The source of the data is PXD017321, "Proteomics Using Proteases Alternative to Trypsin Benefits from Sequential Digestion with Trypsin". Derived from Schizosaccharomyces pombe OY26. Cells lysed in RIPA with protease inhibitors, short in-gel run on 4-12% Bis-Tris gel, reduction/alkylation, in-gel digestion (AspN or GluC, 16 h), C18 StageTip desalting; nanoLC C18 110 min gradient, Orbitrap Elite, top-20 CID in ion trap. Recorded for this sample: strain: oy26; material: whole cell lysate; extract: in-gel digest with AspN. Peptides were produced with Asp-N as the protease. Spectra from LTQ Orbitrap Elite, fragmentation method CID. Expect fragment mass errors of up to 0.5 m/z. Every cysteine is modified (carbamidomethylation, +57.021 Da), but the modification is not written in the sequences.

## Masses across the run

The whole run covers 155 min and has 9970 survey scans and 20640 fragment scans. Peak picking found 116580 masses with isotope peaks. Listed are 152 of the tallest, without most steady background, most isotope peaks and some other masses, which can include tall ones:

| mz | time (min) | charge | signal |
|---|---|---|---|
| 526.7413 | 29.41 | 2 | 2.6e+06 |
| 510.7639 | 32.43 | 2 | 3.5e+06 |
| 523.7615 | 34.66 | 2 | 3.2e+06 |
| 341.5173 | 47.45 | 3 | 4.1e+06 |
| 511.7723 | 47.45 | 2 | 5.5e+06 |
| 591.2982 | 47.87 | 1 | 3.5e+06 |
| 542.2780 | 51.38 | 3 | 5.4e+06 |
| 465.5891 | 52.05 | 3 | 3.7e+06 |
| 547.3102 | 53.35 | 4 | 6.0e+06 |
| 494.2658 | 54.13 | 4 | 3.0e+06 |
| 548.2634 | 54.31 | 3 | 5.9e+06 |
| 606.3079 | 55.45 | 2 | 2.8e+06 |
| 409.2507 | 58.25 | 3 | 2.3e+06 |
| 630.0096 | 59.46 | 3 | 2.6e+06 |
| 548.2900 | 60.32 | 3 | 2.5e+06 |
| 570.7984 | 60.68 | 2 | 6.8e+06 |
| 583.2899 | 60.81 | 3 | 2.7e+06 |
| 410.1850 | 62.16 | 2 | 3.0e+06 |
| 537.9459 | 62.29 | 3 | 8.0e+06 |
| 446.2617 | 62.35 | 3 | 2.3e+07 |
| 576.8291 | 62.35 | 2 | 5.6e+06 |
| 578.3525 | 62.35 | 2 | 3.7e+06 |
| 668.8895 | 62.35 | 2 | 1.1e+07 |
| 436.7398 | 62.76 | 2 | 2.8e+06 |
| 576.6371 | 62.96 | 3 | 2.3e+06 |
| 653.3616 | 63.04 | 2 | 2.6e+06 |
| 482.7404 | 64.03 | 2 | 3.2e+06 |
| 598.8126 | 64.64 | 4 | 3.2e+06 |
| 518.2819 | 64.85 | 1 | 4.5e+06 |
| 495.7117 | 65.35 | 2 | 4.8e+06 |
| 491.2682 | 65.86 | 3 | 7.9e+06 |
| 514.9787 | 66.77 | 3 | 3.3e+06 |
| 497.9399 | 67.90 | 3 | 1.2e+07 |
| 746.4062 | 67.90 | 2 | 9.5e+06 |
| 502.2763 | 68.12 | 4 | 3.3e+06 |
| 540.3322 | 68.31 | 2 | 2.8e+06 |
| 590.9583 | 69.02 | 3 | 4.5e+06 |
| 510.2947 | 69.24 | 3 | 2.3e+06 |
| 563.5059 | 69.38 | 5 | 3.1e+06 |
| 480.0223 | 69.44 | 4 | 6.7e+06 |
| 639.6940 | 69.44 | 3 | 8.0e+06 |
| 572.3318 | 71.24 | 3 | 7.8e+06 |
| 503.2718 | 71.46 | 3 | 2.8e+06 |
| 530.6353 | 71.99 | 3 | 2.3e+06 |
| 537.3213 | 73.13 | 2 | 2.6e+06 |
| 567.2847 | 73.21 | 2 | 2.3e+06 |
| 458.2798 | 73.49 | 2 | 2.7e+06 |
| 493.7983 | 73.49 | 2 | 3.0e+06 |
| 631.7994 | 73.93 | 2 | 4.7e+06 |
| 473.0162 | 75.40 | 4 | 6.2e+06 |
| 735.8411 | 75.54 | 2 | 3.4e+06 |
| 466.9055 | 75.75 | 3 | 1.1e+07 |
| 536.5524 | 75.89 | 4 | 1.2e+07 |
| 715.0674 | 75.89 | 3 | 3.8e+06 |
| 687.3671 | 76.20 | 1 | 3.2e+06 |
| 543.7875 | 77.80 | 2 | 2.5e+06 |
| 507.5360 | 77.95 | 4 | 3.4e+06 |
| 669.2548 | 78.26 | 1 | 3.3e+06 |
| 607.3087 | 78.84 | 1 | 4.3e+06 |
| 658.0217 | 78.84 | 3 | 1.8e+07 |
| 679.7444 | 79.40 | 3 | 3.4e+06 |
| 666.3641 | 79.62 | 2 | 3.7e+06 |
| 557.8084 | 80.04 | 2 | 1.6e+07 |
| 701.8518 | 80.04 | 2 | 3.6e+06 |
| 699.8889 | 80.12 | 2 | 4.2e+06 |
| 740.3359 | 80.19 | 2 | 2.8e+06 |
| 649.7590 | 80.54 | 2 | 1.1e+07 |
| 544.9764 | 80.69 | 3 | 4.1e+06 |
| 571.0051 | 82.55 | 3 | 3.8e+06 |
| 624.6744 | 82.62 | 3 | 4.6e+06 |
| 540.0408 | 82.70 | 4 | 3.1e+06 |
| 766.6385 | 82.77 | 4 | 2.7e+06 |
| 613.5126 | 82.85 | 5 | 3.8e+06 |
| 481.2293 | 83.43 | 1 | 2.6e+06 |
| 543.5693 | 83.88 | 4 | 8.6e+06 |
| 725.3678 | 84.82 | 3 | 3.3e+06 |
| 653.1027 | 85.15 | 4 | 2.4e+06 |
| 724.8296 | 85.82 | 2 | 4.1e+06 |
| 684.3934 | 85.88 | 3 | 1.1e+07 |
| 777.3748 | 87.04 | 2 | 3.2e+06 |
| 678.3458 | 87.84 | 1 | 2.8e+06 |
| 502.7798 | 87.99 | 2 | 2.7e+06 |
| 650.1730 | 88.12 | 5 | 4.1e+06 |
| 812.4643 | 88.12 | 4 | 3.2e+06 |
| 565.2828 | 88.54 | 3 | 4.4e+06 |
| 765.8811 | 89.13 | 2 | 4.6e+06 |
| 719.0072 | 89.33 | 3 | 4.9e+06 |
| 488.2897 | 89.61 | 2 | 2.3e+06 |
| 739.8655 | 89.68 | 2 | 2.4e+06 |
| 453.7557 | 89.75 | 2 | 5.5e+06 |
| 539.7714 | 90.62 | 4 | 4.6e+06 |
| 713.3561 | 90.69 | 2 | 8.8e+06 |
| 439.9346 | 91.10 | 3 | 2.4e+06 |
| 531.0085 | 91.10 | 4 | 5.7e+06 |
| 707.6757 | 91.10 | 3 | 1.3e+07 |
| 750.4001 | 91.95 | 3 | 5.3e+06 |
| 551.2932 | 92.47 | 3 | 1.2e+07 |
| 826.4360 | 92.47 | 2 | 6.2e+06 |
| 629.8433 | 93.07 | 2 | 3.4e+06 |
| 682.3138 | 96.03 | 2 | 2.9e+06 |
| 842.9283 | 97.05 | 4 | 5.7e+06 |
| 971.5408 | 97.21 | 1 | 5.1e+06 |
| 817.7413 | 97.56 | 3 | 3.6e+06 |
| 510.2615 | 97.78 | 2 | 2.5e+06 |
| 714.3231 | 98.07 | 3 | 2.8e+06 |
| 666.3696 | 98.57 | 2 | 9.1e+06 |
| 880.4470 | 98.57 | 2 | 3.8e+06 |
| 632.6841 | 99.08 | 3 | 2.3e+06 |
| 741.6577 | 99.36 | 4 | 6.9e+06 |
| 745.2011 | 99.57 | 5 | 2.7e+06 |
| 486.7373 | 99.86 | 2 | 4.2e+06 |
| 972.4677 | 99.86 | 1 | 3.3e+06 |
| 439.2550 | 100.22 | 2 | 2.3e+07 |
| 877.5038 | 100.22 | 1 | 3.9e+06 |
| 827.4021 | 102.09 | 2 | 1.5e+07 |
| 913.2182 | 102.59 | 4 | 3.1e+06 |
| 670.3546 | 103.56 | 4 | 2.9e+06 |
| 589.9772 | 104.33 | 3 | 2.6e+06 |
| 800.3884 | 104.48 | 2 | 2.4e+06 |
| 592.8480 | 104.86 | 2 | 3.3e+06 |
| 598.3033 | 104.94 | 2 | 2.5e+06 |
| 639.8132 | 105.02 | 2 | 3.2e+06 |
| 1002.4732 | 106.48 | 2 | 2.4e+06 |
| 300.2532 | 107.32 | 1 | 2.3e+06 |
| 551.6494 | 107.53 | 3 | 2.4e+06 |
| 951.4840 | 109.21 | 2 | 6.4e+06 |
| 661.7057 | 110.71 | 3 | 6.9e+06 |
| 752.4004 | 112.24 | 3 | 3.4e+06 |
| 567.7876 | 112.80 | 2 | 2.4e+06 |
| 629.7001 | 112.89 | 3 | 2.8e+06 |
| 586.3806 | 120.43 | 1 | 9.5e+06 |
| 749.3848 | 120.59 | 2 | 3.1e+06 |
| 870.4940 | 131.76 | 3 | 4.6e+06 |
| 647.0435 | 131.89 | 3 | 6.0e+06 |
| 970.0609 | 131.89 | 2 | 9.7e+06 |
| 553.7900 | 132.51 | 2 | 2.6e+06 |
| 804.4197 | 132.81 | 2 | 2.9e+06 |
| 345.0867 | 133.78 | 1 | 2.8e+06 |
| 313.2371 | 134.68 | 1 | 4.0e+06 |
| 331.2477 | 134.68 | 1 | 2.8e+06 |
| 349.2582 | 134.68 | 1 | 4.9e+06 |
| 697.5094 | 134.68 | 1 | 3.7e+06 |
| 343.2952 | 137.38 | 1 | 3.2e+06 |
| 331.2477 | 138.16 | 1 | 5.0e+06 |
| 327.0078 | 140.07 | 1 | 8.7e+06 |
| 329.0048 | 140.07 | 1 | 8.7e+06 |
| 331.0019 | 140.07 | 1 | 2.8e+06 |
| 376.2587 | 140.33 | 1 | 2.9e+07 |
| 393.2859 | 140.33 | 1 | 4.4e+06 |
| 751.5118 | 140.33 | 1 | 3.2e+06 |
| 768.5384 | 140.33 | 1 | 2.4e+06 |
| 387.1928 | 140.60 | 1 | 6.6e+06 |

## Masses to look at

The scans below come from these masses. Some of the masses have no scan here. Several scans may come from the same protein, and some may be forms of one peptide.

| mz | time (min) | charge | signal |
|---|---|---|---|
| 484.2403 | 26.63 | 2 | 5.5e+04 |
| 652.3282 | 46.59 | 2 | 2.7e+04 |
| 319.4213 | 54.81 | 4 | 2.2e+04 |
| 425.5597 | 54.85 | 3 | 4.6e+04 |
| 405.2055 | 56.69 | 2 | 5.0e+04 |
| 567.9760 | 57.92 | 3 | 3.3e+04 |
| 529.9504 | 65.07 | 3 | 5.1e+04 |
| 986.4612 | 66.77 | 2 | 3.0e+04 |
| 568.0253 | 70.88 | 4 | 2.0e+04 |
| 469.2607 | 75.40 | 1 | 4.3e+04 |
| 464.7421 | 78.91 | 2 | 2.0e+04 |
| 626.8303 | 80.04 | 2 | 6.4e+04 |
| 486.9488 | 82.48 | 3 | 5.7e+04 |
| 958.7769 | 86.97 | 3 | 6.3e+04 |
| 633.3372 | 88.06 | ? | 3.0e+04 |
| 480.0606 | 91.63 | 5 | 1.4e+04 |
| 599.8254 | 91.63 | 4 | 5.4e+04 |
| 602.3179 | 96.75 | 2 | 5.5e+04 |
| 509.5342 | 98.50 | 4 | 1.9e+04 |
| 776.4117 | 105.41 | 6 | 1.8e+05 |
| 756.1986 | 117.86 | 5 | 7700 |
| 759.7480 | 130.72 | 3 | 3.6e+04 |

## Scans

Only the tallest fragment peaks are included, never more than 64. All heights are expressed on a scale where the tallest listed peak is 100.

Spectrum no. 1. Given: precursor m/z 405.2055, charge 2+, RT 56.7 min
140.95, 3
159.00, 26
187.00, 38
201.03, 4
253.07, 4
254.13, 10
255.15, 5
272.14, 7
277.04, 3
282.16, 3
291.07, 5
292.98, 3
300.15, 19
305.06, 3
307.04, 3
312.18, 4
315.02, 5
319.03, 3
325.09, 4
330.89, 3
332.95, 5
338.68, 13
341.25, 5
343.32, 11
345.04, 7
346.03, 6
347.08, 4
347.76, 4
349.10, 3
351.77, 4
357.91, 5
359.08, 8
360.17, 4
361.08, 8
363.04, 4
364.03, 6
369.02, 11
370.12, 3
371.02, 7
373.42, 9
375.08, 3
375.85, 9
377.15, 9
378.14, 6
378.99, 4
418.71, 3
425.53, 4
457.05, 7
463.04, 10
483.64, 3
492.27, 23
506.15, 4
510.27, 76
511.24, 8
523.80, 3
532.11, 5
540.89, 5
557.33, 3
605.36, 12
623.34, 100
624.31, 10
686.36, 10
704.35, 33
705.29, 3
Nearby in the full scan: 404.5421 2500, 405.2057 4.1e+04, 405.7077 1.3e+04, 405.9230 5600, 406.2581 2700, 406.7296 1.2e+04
Ranked matches:
  GEIEKSF (0.70)
Peak identities:
m/z 253.07: y2
m/z 510.27: y4
m/z 623.34: y5
m/z 377.15: y6++
m/z 187.00: b2
m/z 300.15: b3
m/z 557.33: b5
m/z 492.27: y4-H2O
m/z 605.36: y5-H2O
m/z 282.16: b3-H2O
m/z 159.00: a2
m/z 272.14: a3
m/z 511.24: y4 13C
m/z 624.31: y5 13C

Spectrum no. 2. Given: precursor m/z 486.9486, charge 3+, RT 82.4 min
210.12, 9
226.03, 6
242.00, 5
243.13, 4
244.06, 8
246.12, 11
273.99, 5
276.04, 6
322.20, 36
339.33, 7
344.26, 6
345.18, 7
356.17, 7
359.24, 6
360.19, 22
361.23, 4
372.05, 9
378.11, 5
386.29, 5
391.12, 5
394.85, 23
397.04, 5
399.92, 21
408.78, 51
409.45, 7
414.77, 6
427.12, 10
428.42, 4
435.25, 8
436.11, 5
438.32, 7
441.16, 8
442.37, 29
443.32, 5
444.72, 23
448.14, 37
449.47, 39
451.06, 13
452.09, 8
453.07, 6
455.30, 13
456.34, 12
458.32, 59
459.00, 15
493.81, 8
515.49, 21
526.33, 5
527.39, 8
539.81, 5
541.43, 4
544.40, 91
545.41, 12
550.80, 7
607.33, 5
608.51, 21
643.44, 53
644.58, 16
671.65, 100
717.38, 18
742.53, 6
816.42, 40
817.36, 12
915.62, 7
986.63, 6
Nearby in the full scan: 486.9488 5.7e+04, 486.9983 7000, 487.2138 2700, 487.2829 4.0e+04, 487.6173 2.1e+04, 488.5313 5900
Ranked matches:
  DQKTPFVVALNKV (0.99)
Protein: Eukaryotic translation initiation factor 5B (SPAC56F8.03, Q10251)
Peak identities:
m/z 246.12: y2
m/z 360.19: y3
m/z 544.40: y5
m/z 643.44: y6
m/z 322.20: y6++
m/z 742.53: y7
m/z 608.51: y11++
m/z 244.06: b2
m/z 717.38: b6
m/z 359.24: b6++
m/z 816.42: b7
m/z 408.78: b7++
m/z 915.62: b8
m/z 458.32: b8++
m/z 607.33: b11++
m/z 671.65: b12++
m/z 448.14: b12+++
m/z 526.33: y5-H2O
m/z 527.39: y5-NH3
m/z 226.03: b2-H2O
m/z 449.47: b8-H2O++
m/z 344.26: a3
m/z 372.05: y7++ or b3
m/z 455.30: y4-H2O or b4-H2O
m/z 493.81: y9++ or b9++
m/z 361.23: y3 13C
m/z 545.41: y5 13C
m/z 644.58: y6 13C
m/z 817.36: b7 13C

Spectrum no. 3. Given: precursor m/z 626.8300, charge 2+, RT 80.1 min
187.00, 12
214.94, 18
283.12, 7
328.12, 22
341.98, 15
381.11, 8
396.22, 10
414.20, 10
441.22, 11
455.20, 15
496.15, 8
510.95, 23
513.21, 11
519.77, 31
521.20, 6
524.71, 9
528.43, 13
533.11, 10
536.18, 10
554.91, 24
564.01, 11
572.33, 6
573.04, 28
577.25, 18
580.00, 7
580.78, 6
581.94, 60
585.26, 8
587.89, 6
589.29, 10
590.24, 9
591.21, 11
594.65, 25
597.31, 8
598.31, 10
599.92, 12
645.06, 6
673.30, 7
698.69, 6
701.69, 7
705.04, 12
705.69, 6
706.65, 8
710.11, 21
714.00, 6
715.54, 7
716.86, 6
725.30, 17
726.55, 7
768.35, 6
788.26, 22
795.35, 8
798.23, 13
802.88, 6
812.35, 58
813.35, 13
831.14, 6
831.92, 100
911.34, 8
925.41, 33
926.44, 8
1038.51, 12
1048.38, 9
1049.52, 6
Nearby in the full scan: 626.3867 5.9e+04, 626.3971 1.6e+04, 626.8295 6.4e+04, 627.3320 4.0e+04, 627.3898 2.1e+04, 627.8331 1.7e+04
Ranked matches:
  DVILSNGVLHEG (0.99)
Protein: Eukaryotic translation initiation factor 5B (SPAC56F8.03, Q10251)
Peak identities:
m/z 341.98: y3
m/z 455.20: y4
m/z 725.30: y7
m/z 812.35: y8
m/z 925.41: y9
m/z 1038.51: y10
m/z 519.77: y10++
m/z 214.94: b2
m/z 328.12: b3
m/z 441.22: b4
m/z 911.34: b9
m/z 1048.38: b10
m/z 524.71: b10++
m/z 589.29: b11++
m/z 536.18: y5-H2O
m/z 795.35: y8-NH3
m/z 187.00: a2 or y2-H2O
m/z 813.35: y8 13C
m/z 926.44: y9 13C
m/z 1049.52: b10 13C

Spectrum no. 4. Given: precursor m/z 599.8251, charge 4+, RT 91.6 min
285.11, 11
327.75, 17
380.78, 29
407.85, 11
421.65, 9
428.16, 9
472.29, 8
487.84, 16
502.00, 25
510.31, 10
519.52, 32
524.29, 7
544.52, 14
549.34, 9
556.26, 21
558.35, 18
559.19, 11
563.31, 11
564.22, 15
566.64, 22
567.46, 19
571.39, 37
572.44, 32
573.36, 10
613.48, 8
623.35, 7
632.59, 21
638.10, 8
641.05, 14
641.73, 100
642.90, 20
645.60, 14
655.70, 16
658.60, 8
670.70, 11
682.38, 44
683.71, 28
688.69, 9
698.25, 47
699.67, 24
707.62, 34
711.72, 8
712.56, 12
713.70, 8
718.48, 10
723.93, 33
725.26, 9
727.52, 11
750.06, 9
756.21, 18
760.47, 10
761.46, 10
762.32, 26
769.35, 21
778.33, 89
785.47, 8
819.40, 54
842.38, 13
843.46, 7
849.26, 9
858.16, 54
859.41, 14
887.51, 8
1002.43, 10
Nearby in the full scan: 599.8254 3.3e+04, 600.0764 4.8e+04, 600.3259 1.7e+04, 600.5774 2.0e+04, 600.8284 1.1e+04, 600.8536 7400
Ranked matches:
  DLRSPICCILGHVDTGKTKLL (0.99)
Protein: Eukaryotic translation initiation factor 5B (SPAC56F8.03, Q10251)
Peak identities:
m/z 760.47: y7
m/z 556.26: y10++
m/z 428.16: y12+++
m/z 698.25: y13++
m/z 778.33: y14++
m/z 858.16: y15++
m/z 472.29: b4
m/z 285.11: b5++
m/z 682.38: b6
m/z 842.38: b7
m/z 1002.43: b8
m/z 558.35: b9++
m/z 711.72: b12++
m/z 819.40: b14++
m/z 641.73: y12++ or b17+++
m/z 843.46: b7 13C

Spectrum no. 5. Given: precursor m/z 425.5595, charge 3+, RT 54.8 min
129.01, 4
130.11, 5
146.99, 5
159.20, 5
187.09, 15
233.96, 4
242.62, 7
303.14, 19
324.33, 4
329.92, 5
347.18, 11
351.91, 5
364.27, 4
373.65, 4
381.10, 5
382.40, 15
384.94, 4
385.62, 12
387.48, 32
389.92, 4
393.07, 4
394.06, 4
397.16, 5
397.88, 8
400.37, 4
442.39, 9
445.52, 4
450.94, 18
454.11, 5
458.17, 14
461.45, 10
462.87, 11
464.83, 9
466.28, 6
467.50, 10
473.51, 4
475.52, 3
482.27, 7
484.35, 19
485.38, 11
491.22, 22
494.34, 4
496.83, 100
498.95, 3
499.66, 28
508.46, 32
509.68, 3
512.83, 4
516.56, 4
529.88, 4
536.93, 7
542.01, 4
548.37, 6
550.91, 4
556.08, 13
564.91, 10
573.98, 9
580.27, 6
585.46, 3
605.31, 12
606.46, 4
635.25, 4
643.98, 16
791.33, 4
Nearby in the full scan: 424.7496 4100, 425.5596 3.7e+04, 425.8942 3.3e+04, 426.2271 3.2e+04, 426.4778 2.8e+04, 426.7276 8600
Ranked matches:
  DRLYGWHSIK (0.99)
Protein: Eukaryotic translation initiation factor 5B (SPAC56F8.03, Q10251)
Peak identities:
m/z 347.18: y3
m/z 484.35: y4
m/z 364.27: y6++
m/z 548.37: b4
m/z 605.31: b5
m/z 303.14: b5++
m/z 791.33: b6
m/z 464.83: b7++
m/z 508.46: b8++
m/z 564.91: b9++
m/z 466.28: y4-H2O
m/z 556.08: b9-H2O++
m/z 387.48: y9+++ or b6-H2O++
m/z 159.20: imm W
m/z 606.46: b5 13C

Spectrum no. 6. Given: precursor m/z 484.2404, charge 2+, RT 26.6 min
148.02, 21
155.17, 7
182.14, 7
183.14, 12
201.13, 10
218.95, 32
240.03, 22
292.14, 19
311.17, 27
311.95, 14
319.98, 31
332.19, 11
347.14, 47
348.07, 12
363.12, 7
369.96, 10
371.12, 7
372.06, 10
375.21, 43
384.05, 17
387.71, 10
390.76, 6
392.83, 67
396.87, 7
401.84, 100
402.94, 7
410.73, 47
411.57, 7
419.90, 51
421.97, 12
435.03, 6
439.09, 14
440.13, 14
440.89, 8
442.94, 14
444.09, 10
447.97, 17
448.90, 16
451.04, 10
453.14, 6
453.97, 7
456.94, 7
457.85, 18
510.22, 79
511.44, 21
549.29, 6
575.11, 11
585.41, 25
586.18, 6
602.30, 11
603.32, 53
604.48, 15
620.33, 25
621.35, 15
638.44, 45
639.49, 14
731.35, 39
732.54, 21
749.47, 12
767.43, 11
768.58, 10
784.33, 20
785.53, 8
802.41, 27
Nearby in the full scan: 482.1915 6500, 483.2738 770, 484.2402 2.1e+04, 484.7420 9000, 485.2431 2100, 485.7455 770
Ranked matches: unassigned

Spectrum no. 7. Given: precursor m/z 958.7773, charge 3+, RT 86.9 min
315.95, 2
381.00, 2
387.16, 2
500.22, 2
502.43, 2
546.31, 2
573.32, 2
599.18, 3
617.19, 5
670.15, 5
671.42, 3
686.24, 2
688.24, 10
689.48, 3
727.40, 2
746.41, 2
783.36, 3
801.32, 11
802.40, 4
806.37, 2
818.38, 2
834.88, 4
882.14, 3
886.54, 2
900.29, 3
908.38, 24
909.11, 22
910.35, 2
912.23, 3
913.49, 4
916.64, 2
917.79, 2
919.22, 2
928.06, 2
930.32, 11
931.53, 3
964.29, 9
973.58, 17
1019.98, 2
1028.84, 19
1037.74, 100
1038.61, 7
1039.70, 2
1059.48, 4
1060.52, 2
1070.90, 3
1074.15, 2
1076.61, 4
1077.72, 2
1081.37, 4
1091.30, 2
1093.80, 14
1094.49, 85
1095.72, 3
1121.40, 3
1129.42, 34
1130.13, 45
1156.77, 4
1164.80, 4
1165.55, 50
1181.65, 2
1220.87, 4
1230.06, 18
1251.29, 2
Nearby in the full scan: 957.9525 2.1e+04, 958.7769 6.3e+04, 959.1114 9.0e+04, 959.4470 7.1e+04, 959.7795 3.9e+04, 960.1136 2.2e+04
Ranked matches:
  DDWEAALEEPEVAENNEVVTEKKET (0.90)
Protein: Eukaryotic translation initiation factor 5B (SPAC56F8.03, Q10251)
Peak identities:
m/z 908.38: y16++
m/z 1037.74: y18++
m/z 1094.49: y19++
m/z 1129.42: y20++
m/z 1165.55: y21++
m/z 1230.06: y22++
m/z 617.19: b5
m/z 688.24: b6
m/z 801.32: b7
m/z 930.32: b8
m/z 1059.48: b9
m/z 599.18: b5-H2O
m/z 670.15: b6-H2O
m/z 783.36: b7-H2O
m/z 964.29: y17-H2O++ or y17-NH3++
m/z 1028.84: y18-H2O++ or y18-NH3++
m/z 802.40: b7 13C
m/z 1060.52: b9 13C

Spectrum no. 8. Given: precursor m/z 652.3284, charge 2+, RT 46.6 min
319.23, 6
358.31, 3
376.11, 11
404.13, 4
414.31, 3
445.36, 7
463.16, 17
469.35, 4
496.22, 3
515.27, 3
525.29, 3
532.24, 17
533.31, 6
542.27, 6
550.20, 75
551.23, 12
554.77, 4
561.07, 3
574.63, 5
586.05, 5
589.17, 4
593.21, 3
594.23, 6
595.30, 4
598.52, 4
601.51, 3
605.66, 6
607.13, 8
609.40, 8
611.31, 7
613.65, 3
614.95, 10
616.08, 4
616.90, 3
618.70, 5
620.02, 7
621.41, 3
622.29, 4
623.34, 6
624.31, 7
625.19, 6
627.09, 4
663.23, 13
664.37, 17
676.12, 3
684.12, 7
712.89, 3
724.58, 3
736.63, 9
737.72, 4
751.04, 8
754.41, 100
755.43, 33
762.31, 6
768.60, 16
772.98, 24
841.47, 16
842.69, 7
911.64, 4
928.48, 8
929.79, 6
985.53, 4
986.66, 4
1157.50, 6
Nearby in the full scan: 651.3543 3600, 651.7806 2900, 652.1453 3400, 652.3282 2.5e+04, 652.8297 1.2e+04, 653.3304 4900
Ranked matches: unidentified

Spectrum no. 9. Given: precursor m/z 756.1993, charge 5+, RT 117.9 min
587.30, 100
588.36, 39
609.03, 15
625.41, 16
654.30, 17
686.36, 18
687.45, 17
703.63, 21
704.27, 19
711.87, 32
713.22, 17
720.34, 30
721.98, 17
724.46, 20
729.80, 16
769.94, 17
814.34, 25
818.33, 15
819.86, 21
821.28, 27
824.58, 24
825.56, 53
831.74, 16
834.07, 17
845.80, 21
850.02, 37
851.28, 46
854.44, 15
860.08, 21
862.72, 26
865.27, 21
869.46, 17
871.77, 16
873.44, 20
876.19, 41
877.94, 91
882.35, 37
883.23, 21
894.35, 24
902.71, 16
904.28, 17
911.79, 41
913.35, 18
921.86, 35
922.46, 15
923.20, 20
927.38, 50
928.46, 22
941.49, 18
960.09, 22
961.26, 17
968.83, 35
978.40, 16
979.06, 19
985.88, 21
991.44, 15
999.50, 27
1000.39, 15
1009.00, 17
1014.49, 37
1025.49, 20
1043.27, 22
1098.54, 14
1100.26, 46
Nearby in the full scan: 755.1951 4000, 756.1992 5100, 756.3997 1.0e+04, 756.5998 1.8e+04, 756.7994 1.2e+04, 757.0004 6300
Ranked matches:
  DHQVGLSYVVKLMQEDLATLNKQLTEHVPQSQK (0.99)
Protein: Nucleoporin nup44 (nup44, O42963)
Peak identities:
m/z 587.30: y5
m/z 686.36: y6
m/z 711.87: y12++
m/z 825.56: y14++
m/z 876.19: y15++
m/z 911.79: y16++
m/z 851.28: y22+++
m/z 1100.26: y29+++
m/z 999.50: b9
m/z 1098.54: b10
m/z 921.86: b16++
m/z 978.40: b17++
m/z 1014.49: b18++ or y26+++
m/z 588.36: y5 13C
m/z 1000.39: b9 13C

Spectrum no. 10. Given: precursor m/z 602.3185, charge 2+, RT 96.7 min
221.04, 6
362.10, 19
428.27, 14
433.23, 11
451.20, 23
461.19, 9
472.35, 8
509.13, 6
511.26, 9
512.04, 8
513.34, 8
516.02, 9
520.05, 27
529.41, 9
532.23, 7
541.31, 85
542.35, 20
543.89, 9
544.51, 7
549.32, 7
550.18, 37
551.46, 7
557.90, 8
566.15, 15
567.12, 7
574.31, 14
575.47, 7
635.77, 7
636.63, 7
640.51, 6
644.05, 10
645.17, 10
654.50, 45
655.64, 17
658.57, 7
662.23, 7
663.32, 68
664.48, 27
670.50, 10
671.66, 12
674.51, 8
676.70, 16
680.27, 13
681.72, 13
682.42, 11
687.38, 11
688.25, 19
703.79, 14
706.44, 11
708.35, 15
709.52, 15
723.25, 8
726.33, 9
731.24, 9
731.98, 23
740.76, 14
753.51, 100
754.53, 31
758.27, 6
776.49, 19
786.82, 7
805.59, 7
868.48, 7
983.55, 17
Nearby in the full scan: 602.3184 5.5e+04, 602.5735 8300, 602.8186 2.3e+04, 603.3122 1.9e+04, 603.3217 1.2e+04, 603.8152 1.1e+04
Ranked matches:
  DKLAILVDDMA (0.99)
Protein: Ribose-phosphate pyrophosphokinase 2 (SPCC1620.06c, O94413)
Peak identities:
m/z 221.04: y2
m/z 451.20: y4
m/z 550.18: y5
m/z 663.32: y6
m/z 776.49: y7
m/z 428.27: b4
m/z 541.31: b5
m/z 654.50: b6
m/z 753.51: b7
m/z 868.48: b8
m/z 983.55: b9
m/z 532.23: y5-H2O
m/z 513.34: a5
m/z 542.35: b5 13C
m/z 655.64: b6 13C
m/z 664.48: y6 13C
m/z 754.53: b7 13C

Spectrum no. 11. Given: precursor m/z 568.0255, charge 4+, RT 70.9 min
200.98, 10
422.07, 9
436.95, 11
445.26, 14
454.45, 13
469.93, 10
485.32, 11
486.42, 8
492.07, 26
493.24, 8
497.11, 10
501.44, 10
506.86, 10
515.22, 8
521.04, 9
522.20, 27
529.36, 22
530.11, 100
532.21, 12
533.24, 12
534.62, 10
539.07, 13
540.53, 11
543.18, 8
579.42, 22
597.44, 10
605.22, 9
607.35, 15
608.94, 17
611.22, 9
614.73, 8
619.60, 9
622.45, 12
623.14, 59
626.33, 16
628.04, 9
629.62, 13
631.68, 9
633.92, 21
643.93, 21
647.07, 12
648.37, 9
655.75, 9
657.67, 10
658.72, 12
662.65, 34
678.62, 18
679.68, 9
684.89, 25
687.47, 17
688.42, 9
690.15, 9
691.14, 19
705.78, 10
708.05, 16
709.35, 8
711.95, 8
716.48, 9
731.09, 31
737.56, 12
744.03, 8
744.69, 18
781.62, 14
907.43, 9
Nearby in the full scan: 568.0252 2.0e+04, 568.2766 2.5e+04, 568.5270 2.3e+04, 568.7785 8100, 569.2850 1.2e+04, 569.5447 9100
Ranked matches:
  DLATPQPSTFPQPPVESHSSF (0.60)
Protein: mRNA decapping complex subunit 2 (dcp2, O13828), if the peptide is right
Peak identities:
m/z 626.33: b6
m/z 530.11: b10++
m/z 691.14: b13++

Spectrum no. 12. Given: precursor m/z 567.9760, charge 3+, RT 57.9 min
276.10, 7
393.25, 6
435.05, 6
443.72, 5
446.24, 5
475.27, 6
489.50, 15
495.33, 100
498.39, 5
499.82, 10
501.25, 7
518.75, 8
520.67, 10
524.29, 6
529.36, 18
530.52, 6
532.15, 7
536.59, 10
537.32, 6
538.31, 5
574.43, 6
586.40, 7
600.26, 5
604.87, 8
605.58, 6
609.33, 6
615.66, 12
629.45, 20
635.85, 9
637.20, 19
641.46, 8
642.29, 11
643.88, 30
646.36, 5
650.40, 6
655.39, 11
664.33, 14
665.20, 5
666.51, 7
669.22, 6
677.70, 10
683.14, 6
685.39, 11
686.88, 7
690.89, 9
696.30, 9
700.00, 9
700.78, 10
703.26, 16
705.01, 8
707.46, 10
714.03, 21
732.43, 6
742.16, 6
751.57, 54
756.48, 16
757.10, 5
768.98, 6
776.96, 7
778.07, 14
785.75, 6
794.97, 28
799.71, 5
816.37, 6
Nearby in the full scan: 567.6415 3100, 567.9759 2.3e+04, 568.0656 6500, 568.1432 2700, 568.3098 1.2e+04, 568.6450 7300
Ranked matches:
  LSTQTRQALEQAVKE (0.99)
Protein: Monothiol glutaredoxin-5, mitochondrial (grx5, Q9HDW8)
Peak identities:
m/z 276.10: y2
m/z 446.24: y4
m/z 574.43: y5
m/z 703.26: y6
m/z 816.37: y7
m/z 586.40: y10++
m/z 637.20: y11++
m/z 700.78: y12++
m/z 751.57: y13++
m/z 794.97: y14++
m/z 664.33: b12++
m/z 714.03: b13++
m/z 778.07: b14++
m/z 685.39: y6-H2O
m/z 655.39: b12-H2O++

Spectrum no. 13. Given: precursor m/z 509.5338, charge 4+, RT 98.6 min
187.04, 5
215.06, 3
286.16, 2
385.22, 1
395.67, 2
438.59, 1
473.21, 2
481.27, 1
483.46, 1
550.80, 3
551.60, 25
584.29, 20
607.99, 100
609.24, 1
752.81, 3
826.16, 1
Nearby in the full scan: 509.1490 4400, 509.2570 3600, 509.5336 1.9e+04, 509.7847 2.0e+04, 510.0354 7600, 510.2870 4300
Ranked matches:
  DVAVFPCVLKTVAAFNKR (0.60)
  DAVVLNISKLYSSGDKVRA (0.10)
Protein: Eukaryotic translation initiation factor 5B (SPAC56F8.03, Q10251), if the peptide is right
Peak identities, taking the likeliest candidate:
m/z 752.81: y13++
m/z 584.29: y15+++
m/z 607.99: y16+++
m/z 215.06: b2
m/z 385.22: b4
m/z 187.04: a2

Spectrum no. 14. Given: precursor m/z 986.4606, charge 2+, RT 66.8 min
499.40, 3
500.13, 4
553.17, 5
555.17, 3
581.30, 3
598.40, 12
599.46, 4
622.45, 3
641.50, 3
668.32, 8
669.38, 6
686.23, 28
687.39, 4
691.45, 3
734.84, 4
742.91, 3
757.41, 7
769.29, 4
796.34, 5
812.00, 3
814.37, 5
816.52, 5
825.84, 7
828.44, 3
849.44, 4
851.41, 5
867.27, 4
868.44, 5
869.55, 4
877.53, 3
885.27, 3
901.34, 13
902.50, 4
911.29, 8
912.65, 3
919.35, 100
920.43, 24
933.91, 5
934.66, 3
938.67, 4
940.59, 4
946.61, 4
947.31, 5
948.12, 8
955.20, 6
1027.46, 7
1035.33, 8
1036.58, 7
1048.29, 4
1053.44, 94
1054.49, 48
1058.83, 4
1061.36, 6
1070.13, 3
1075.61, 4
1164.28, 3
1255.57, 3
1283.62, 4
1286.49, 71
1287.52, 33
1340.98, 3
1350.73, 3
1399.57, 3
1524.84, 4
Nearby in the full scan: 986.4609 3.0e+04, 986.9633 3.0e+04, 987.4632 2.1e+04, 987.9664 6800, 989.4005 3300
Ranked matches:
  DKVDDIPQAAPAESNVSES (0.90)
Protein: Eukaryotic translation initiation factor 5B (SPAC56F8.03, Q10251)
Peak identities:
m/z 919.35: y9
m/z 1061.36: y11
m/z 1286.49: y13
m/z 1399.57: y14
m/z 686.23: b6
m/z 911.29: b8
m/z 1053.44: b10
m/z 901.34: y9-H2O
m/z 555.17: b5-H2O
m/z 668.32: b6-H2O
m/z 1035.33: b10-H2O
m/z 687.39: b6 13C
m/z 902.50: y9-H2O 13C
m/z 920.43: y9 13C
m/z 1054.49: b10 13C
m/z 1287.52: y13 13C

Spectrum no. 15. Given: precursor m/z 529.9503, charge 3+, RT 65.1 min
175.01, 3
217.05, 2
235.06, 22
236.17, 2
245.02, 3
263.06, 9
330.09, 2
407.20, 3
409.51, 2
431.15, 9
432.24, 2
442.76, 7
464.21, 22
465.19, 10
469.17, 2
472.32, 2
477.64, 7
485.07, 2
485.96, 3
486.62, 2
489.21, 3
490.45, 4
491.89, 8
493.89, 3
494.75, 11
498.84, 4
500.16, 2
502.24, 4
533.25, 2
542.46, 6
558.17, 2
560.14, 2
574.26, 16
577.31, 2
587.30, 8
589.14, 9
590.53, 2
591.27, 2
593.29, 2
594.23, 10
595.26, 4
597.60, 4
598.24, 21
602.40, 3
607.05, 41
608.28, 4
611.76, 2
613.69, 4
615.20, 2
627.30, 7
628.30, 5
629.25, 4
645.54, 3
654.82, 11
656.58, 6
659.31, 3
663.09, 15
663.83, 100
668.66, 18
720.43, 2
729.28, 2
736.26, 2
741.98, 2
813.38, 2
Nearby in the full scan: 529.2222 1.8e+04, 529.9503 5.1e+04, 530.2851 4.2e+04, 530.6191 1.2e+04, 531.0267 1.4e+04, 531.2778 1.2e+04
Ranked matches:
  DFIEEHSKLTKQL (0.99)
Protein: Intracellular protein transport protein uso1 (uso1, Q09857)
Peak identities:
m/z 489.21: y4
m/z 602.40: y5
m/z 607.05: y10++
m/z 663.83: y11++
m/z 491.89: y12+++
m/z 263.06: b2
m/z 235.06: a2
m/z 654.82: y11-NH3++ or y11-H2O++

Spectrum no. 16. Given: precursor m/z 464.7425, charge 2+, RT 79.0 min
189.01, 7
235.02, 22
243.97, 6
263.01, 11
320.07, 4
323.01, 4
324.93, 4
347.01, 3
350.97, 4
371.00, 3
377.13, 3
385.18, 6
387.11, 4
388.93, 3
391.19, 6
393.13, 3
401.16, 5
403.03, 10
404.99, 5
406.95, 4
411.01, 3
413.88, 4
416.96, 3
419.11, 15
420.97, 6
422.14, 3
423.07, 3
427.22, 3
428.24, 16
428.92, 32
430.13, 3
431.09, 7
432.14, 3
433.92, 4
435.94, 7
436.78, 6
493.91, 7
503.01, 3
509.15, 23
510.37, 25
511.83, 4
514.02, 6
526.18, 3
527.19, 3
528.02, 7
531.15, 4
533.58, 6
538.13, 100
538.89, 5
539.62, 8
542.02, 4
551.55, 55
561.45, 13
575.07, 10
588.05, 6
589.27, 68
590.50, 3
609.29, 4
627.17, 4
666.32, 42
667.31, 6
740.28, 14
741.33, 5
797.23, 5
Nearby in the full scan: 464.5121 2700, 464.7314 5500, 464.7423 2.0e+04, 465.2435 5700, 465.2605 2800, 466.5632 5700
Ranked matches:
  DFGVYSLK (0.98)
Protein: E3 ubiquitin-protein ligase ubr11 (ubr11, O13731)
Peak identities:
m/z 510.37: y4
m/z 609.29: y5
m/z 666.32: y6
m/z 263.01: b2
m/z 320.07: b3
m/z 419.11: b4
m/z 401.16: b4-H2O
m/z 235.02: a2
m/z 667.31: y6 13C

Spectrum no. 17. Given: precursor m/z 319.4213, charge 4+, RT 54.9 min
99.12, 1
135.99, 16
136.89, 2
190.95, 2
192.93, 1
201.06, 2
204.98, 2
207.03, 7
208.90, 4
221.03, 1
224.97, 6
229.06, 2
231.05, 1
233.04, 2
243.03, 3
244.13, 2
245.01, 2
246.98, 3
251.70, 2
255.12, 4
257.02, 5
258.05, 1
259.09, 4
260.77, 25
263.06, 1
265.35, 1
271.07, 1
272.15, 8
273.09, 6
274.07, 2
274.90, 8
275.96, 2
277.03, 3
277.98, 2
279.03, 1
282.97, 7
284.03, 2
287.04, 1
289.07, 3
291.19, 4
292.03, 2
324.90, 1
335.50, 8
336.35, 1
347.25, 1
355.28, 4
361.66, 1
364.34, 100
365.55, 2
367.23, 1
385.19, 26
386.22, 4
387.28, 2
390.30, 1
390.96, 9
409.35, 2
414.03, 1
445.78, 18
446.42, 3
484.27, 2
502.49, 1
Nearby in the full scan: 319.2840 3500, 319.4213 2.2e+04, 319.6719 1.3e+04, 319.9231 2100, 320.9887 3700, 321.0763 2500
Ranked matches:
  DRLYGWHSIK (0.99)
Protein: Eukaryotic translation initiation factor 5B (SPAC56F8.03, Q10251)
Peak identities:
m/z 364.34: y6++
m/z 445.78: y7++
m/z 272.15: b2
m/z 385.19: b3
m/z 255.12: b2-NH3
m/z 335.50: y8+++ or y5++
m/z 135.99: imm Y
m/z 386.22: b3 13C

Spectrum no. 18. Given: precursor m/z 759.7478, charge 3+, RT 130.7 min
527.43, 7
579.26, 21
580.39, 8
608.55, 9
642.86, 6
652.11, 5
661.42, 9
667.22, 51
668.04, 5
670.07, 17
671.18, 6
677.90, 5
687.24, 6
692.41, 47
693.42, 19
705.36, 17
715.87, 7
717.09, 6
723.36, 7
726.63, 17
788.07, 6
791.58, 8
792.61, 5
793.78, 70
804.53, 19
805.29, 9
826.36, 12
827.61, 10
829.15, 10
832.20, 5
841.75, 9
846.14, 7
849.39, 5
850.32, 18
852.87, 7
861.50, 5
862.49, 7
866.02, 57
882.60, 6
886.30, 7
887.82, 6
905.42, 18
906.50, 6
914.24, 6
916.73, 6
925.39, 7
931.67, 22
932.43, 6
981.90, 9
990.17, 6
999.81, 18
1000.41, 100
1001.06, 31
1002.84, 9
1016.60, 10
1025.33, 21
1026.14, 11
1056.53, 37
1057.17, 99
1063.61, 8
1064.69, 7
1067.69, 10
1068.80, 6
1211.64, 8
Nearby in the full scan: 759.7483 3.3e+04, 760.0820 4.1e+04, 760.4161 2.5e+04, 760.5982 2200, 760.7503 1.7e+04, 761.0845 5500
Ranked matches:
  DLAEQLGVKIFSANVIYHLF (0.99)
Protein: Eukaryotic translation initiation factor 5B (SPAC56F8.03, Q10251)
Peak identities:
m/z 579.26: y4
m/z 692.41: y5
m/z 791.58: y6
m/z 905.42: y7
m/z 1063.61: y9
m/z 726.63: y12++
m/z 804.53: y14++
m/z 1025.33: y18++
m/z 826.36: b8
m/z 1067.69: b10
m/z 793.78: b15++
m/z 850.32: b16++
m/z 931.67: b17++
m/z 1000.41: b18++
m/z 667.22: b18+++
m/z 1056.53: b19++
m/z 580.39: y4 13C
m/z 693.42: y5 13C
m/z 792.61: y6 13C
m/z 906.50: y7 13C
m/z 1068.80: b10 13C

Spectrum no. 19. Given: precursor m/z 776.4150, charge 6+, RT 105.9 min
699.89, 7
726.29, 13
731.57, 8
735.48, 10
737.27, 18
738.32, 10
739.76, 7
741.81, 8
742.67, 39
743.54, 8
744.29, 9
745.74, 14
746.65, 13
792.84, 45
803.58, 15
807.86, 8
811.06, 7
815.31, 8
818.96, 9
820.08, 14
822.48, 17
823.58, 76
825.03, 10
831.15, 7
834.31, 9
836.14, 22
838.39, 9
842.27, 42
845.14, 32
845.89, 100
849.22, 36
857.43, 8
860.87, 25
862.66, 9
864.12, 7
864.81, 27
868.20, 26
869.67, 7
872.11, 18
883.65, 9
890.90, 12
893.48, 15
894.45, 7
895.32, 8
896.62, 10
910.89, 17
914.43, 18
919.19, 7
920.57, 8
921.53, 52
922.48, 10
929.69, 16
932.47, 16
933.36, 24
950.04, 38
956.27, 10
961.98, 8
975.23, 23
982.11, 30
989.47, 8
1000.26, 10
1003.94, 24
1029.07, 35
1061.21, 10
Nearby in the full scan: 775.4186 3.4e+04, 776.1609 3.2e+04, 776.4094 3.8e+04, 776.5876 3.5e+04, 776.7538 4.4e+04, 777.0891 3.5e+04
Ranked matches: no reliable match

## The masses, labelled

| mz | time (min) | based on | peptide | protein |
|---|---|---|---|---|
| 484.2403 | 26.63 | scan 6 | unknown | - |
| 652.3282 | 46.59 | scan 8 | unknown | - |
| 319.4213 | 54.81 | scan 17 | DRLYGWHSIK | SPAC56F8.03 |
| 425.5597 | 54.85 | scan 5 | DRLYGWHSIK | SPAC56F8.03 |
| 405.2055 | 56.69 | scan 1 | GEIEKSF (uncertain) | - |
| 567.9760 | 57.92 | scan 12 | LSTQTRQALEQAVKE | grx5 |
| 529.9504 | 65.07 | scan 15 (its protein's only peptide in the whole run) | DFIEEHSKLTKQL | uso1 (rests on one peptide) |
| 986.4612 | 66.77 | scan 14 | DKVDDIPQAAPAESNVSES | SPAC56F8.03 |
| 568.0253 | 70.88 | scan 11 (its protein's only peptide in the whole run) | DLATPQPSTFPQPPVESHSSF (uncertain) | dcp2, if the peptide is right (rests on one peptide) |
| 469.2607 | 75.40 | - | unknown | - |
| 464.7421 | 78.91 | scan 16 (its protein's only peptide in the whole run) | DFGVYSLK | ubr11 (rests on one peptide) |
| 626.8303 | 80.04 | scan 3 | DVILSNGVLHEG | SPAC56F8.03 |
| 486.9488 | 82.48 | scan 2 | DQKTPFVVALNKV | SPAC56F8.03 |
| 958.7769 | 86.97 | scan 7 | DDWEAALEEPEVAENNEVVTEKKET | SPAC56F8.03 |
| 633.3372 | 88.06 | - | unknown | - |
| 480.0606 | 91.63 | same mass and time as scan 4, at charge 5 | DLRSPICCILGHVDTGKTKLL | SPAC56F8.03 |
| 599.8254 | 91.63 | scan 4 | DLRSPICCILGHVDTGKTKLL | SPAC56F8.03 |
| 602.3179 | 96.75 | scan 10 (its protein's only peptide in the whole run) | DKLAILVDDMA | SPCC1620.06c (rests on one peptide) |
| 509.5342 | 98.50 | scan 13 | DVAVFPCVLKTVAAFNKR (uncertain) | SPAC56F8.03, if the peptide is right |
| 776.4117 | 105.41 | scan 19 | unknown | - |
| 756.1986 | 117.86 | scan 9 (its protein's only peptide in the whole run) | DHQVGLSYVVKLMQEDLATLNKQLTEHVPQSQK | nup44 (rests on one peptide) |
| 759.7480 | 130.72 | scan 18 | DLAEQLGVKIFSANVIYHLF | SPAC56F8.03 |

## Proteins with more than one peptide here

- Scans 2, 3, 4, 5, 7, 14, 17 and 18: 7 peptides of Eukaryotic translation initiation factor 5B (SPAC56F8.03, Q10251). These scans cover residues 418-442, 462-501, 599-621, 727-738 and 900-919 of its 1079 residues. Scan 13 may belong here too.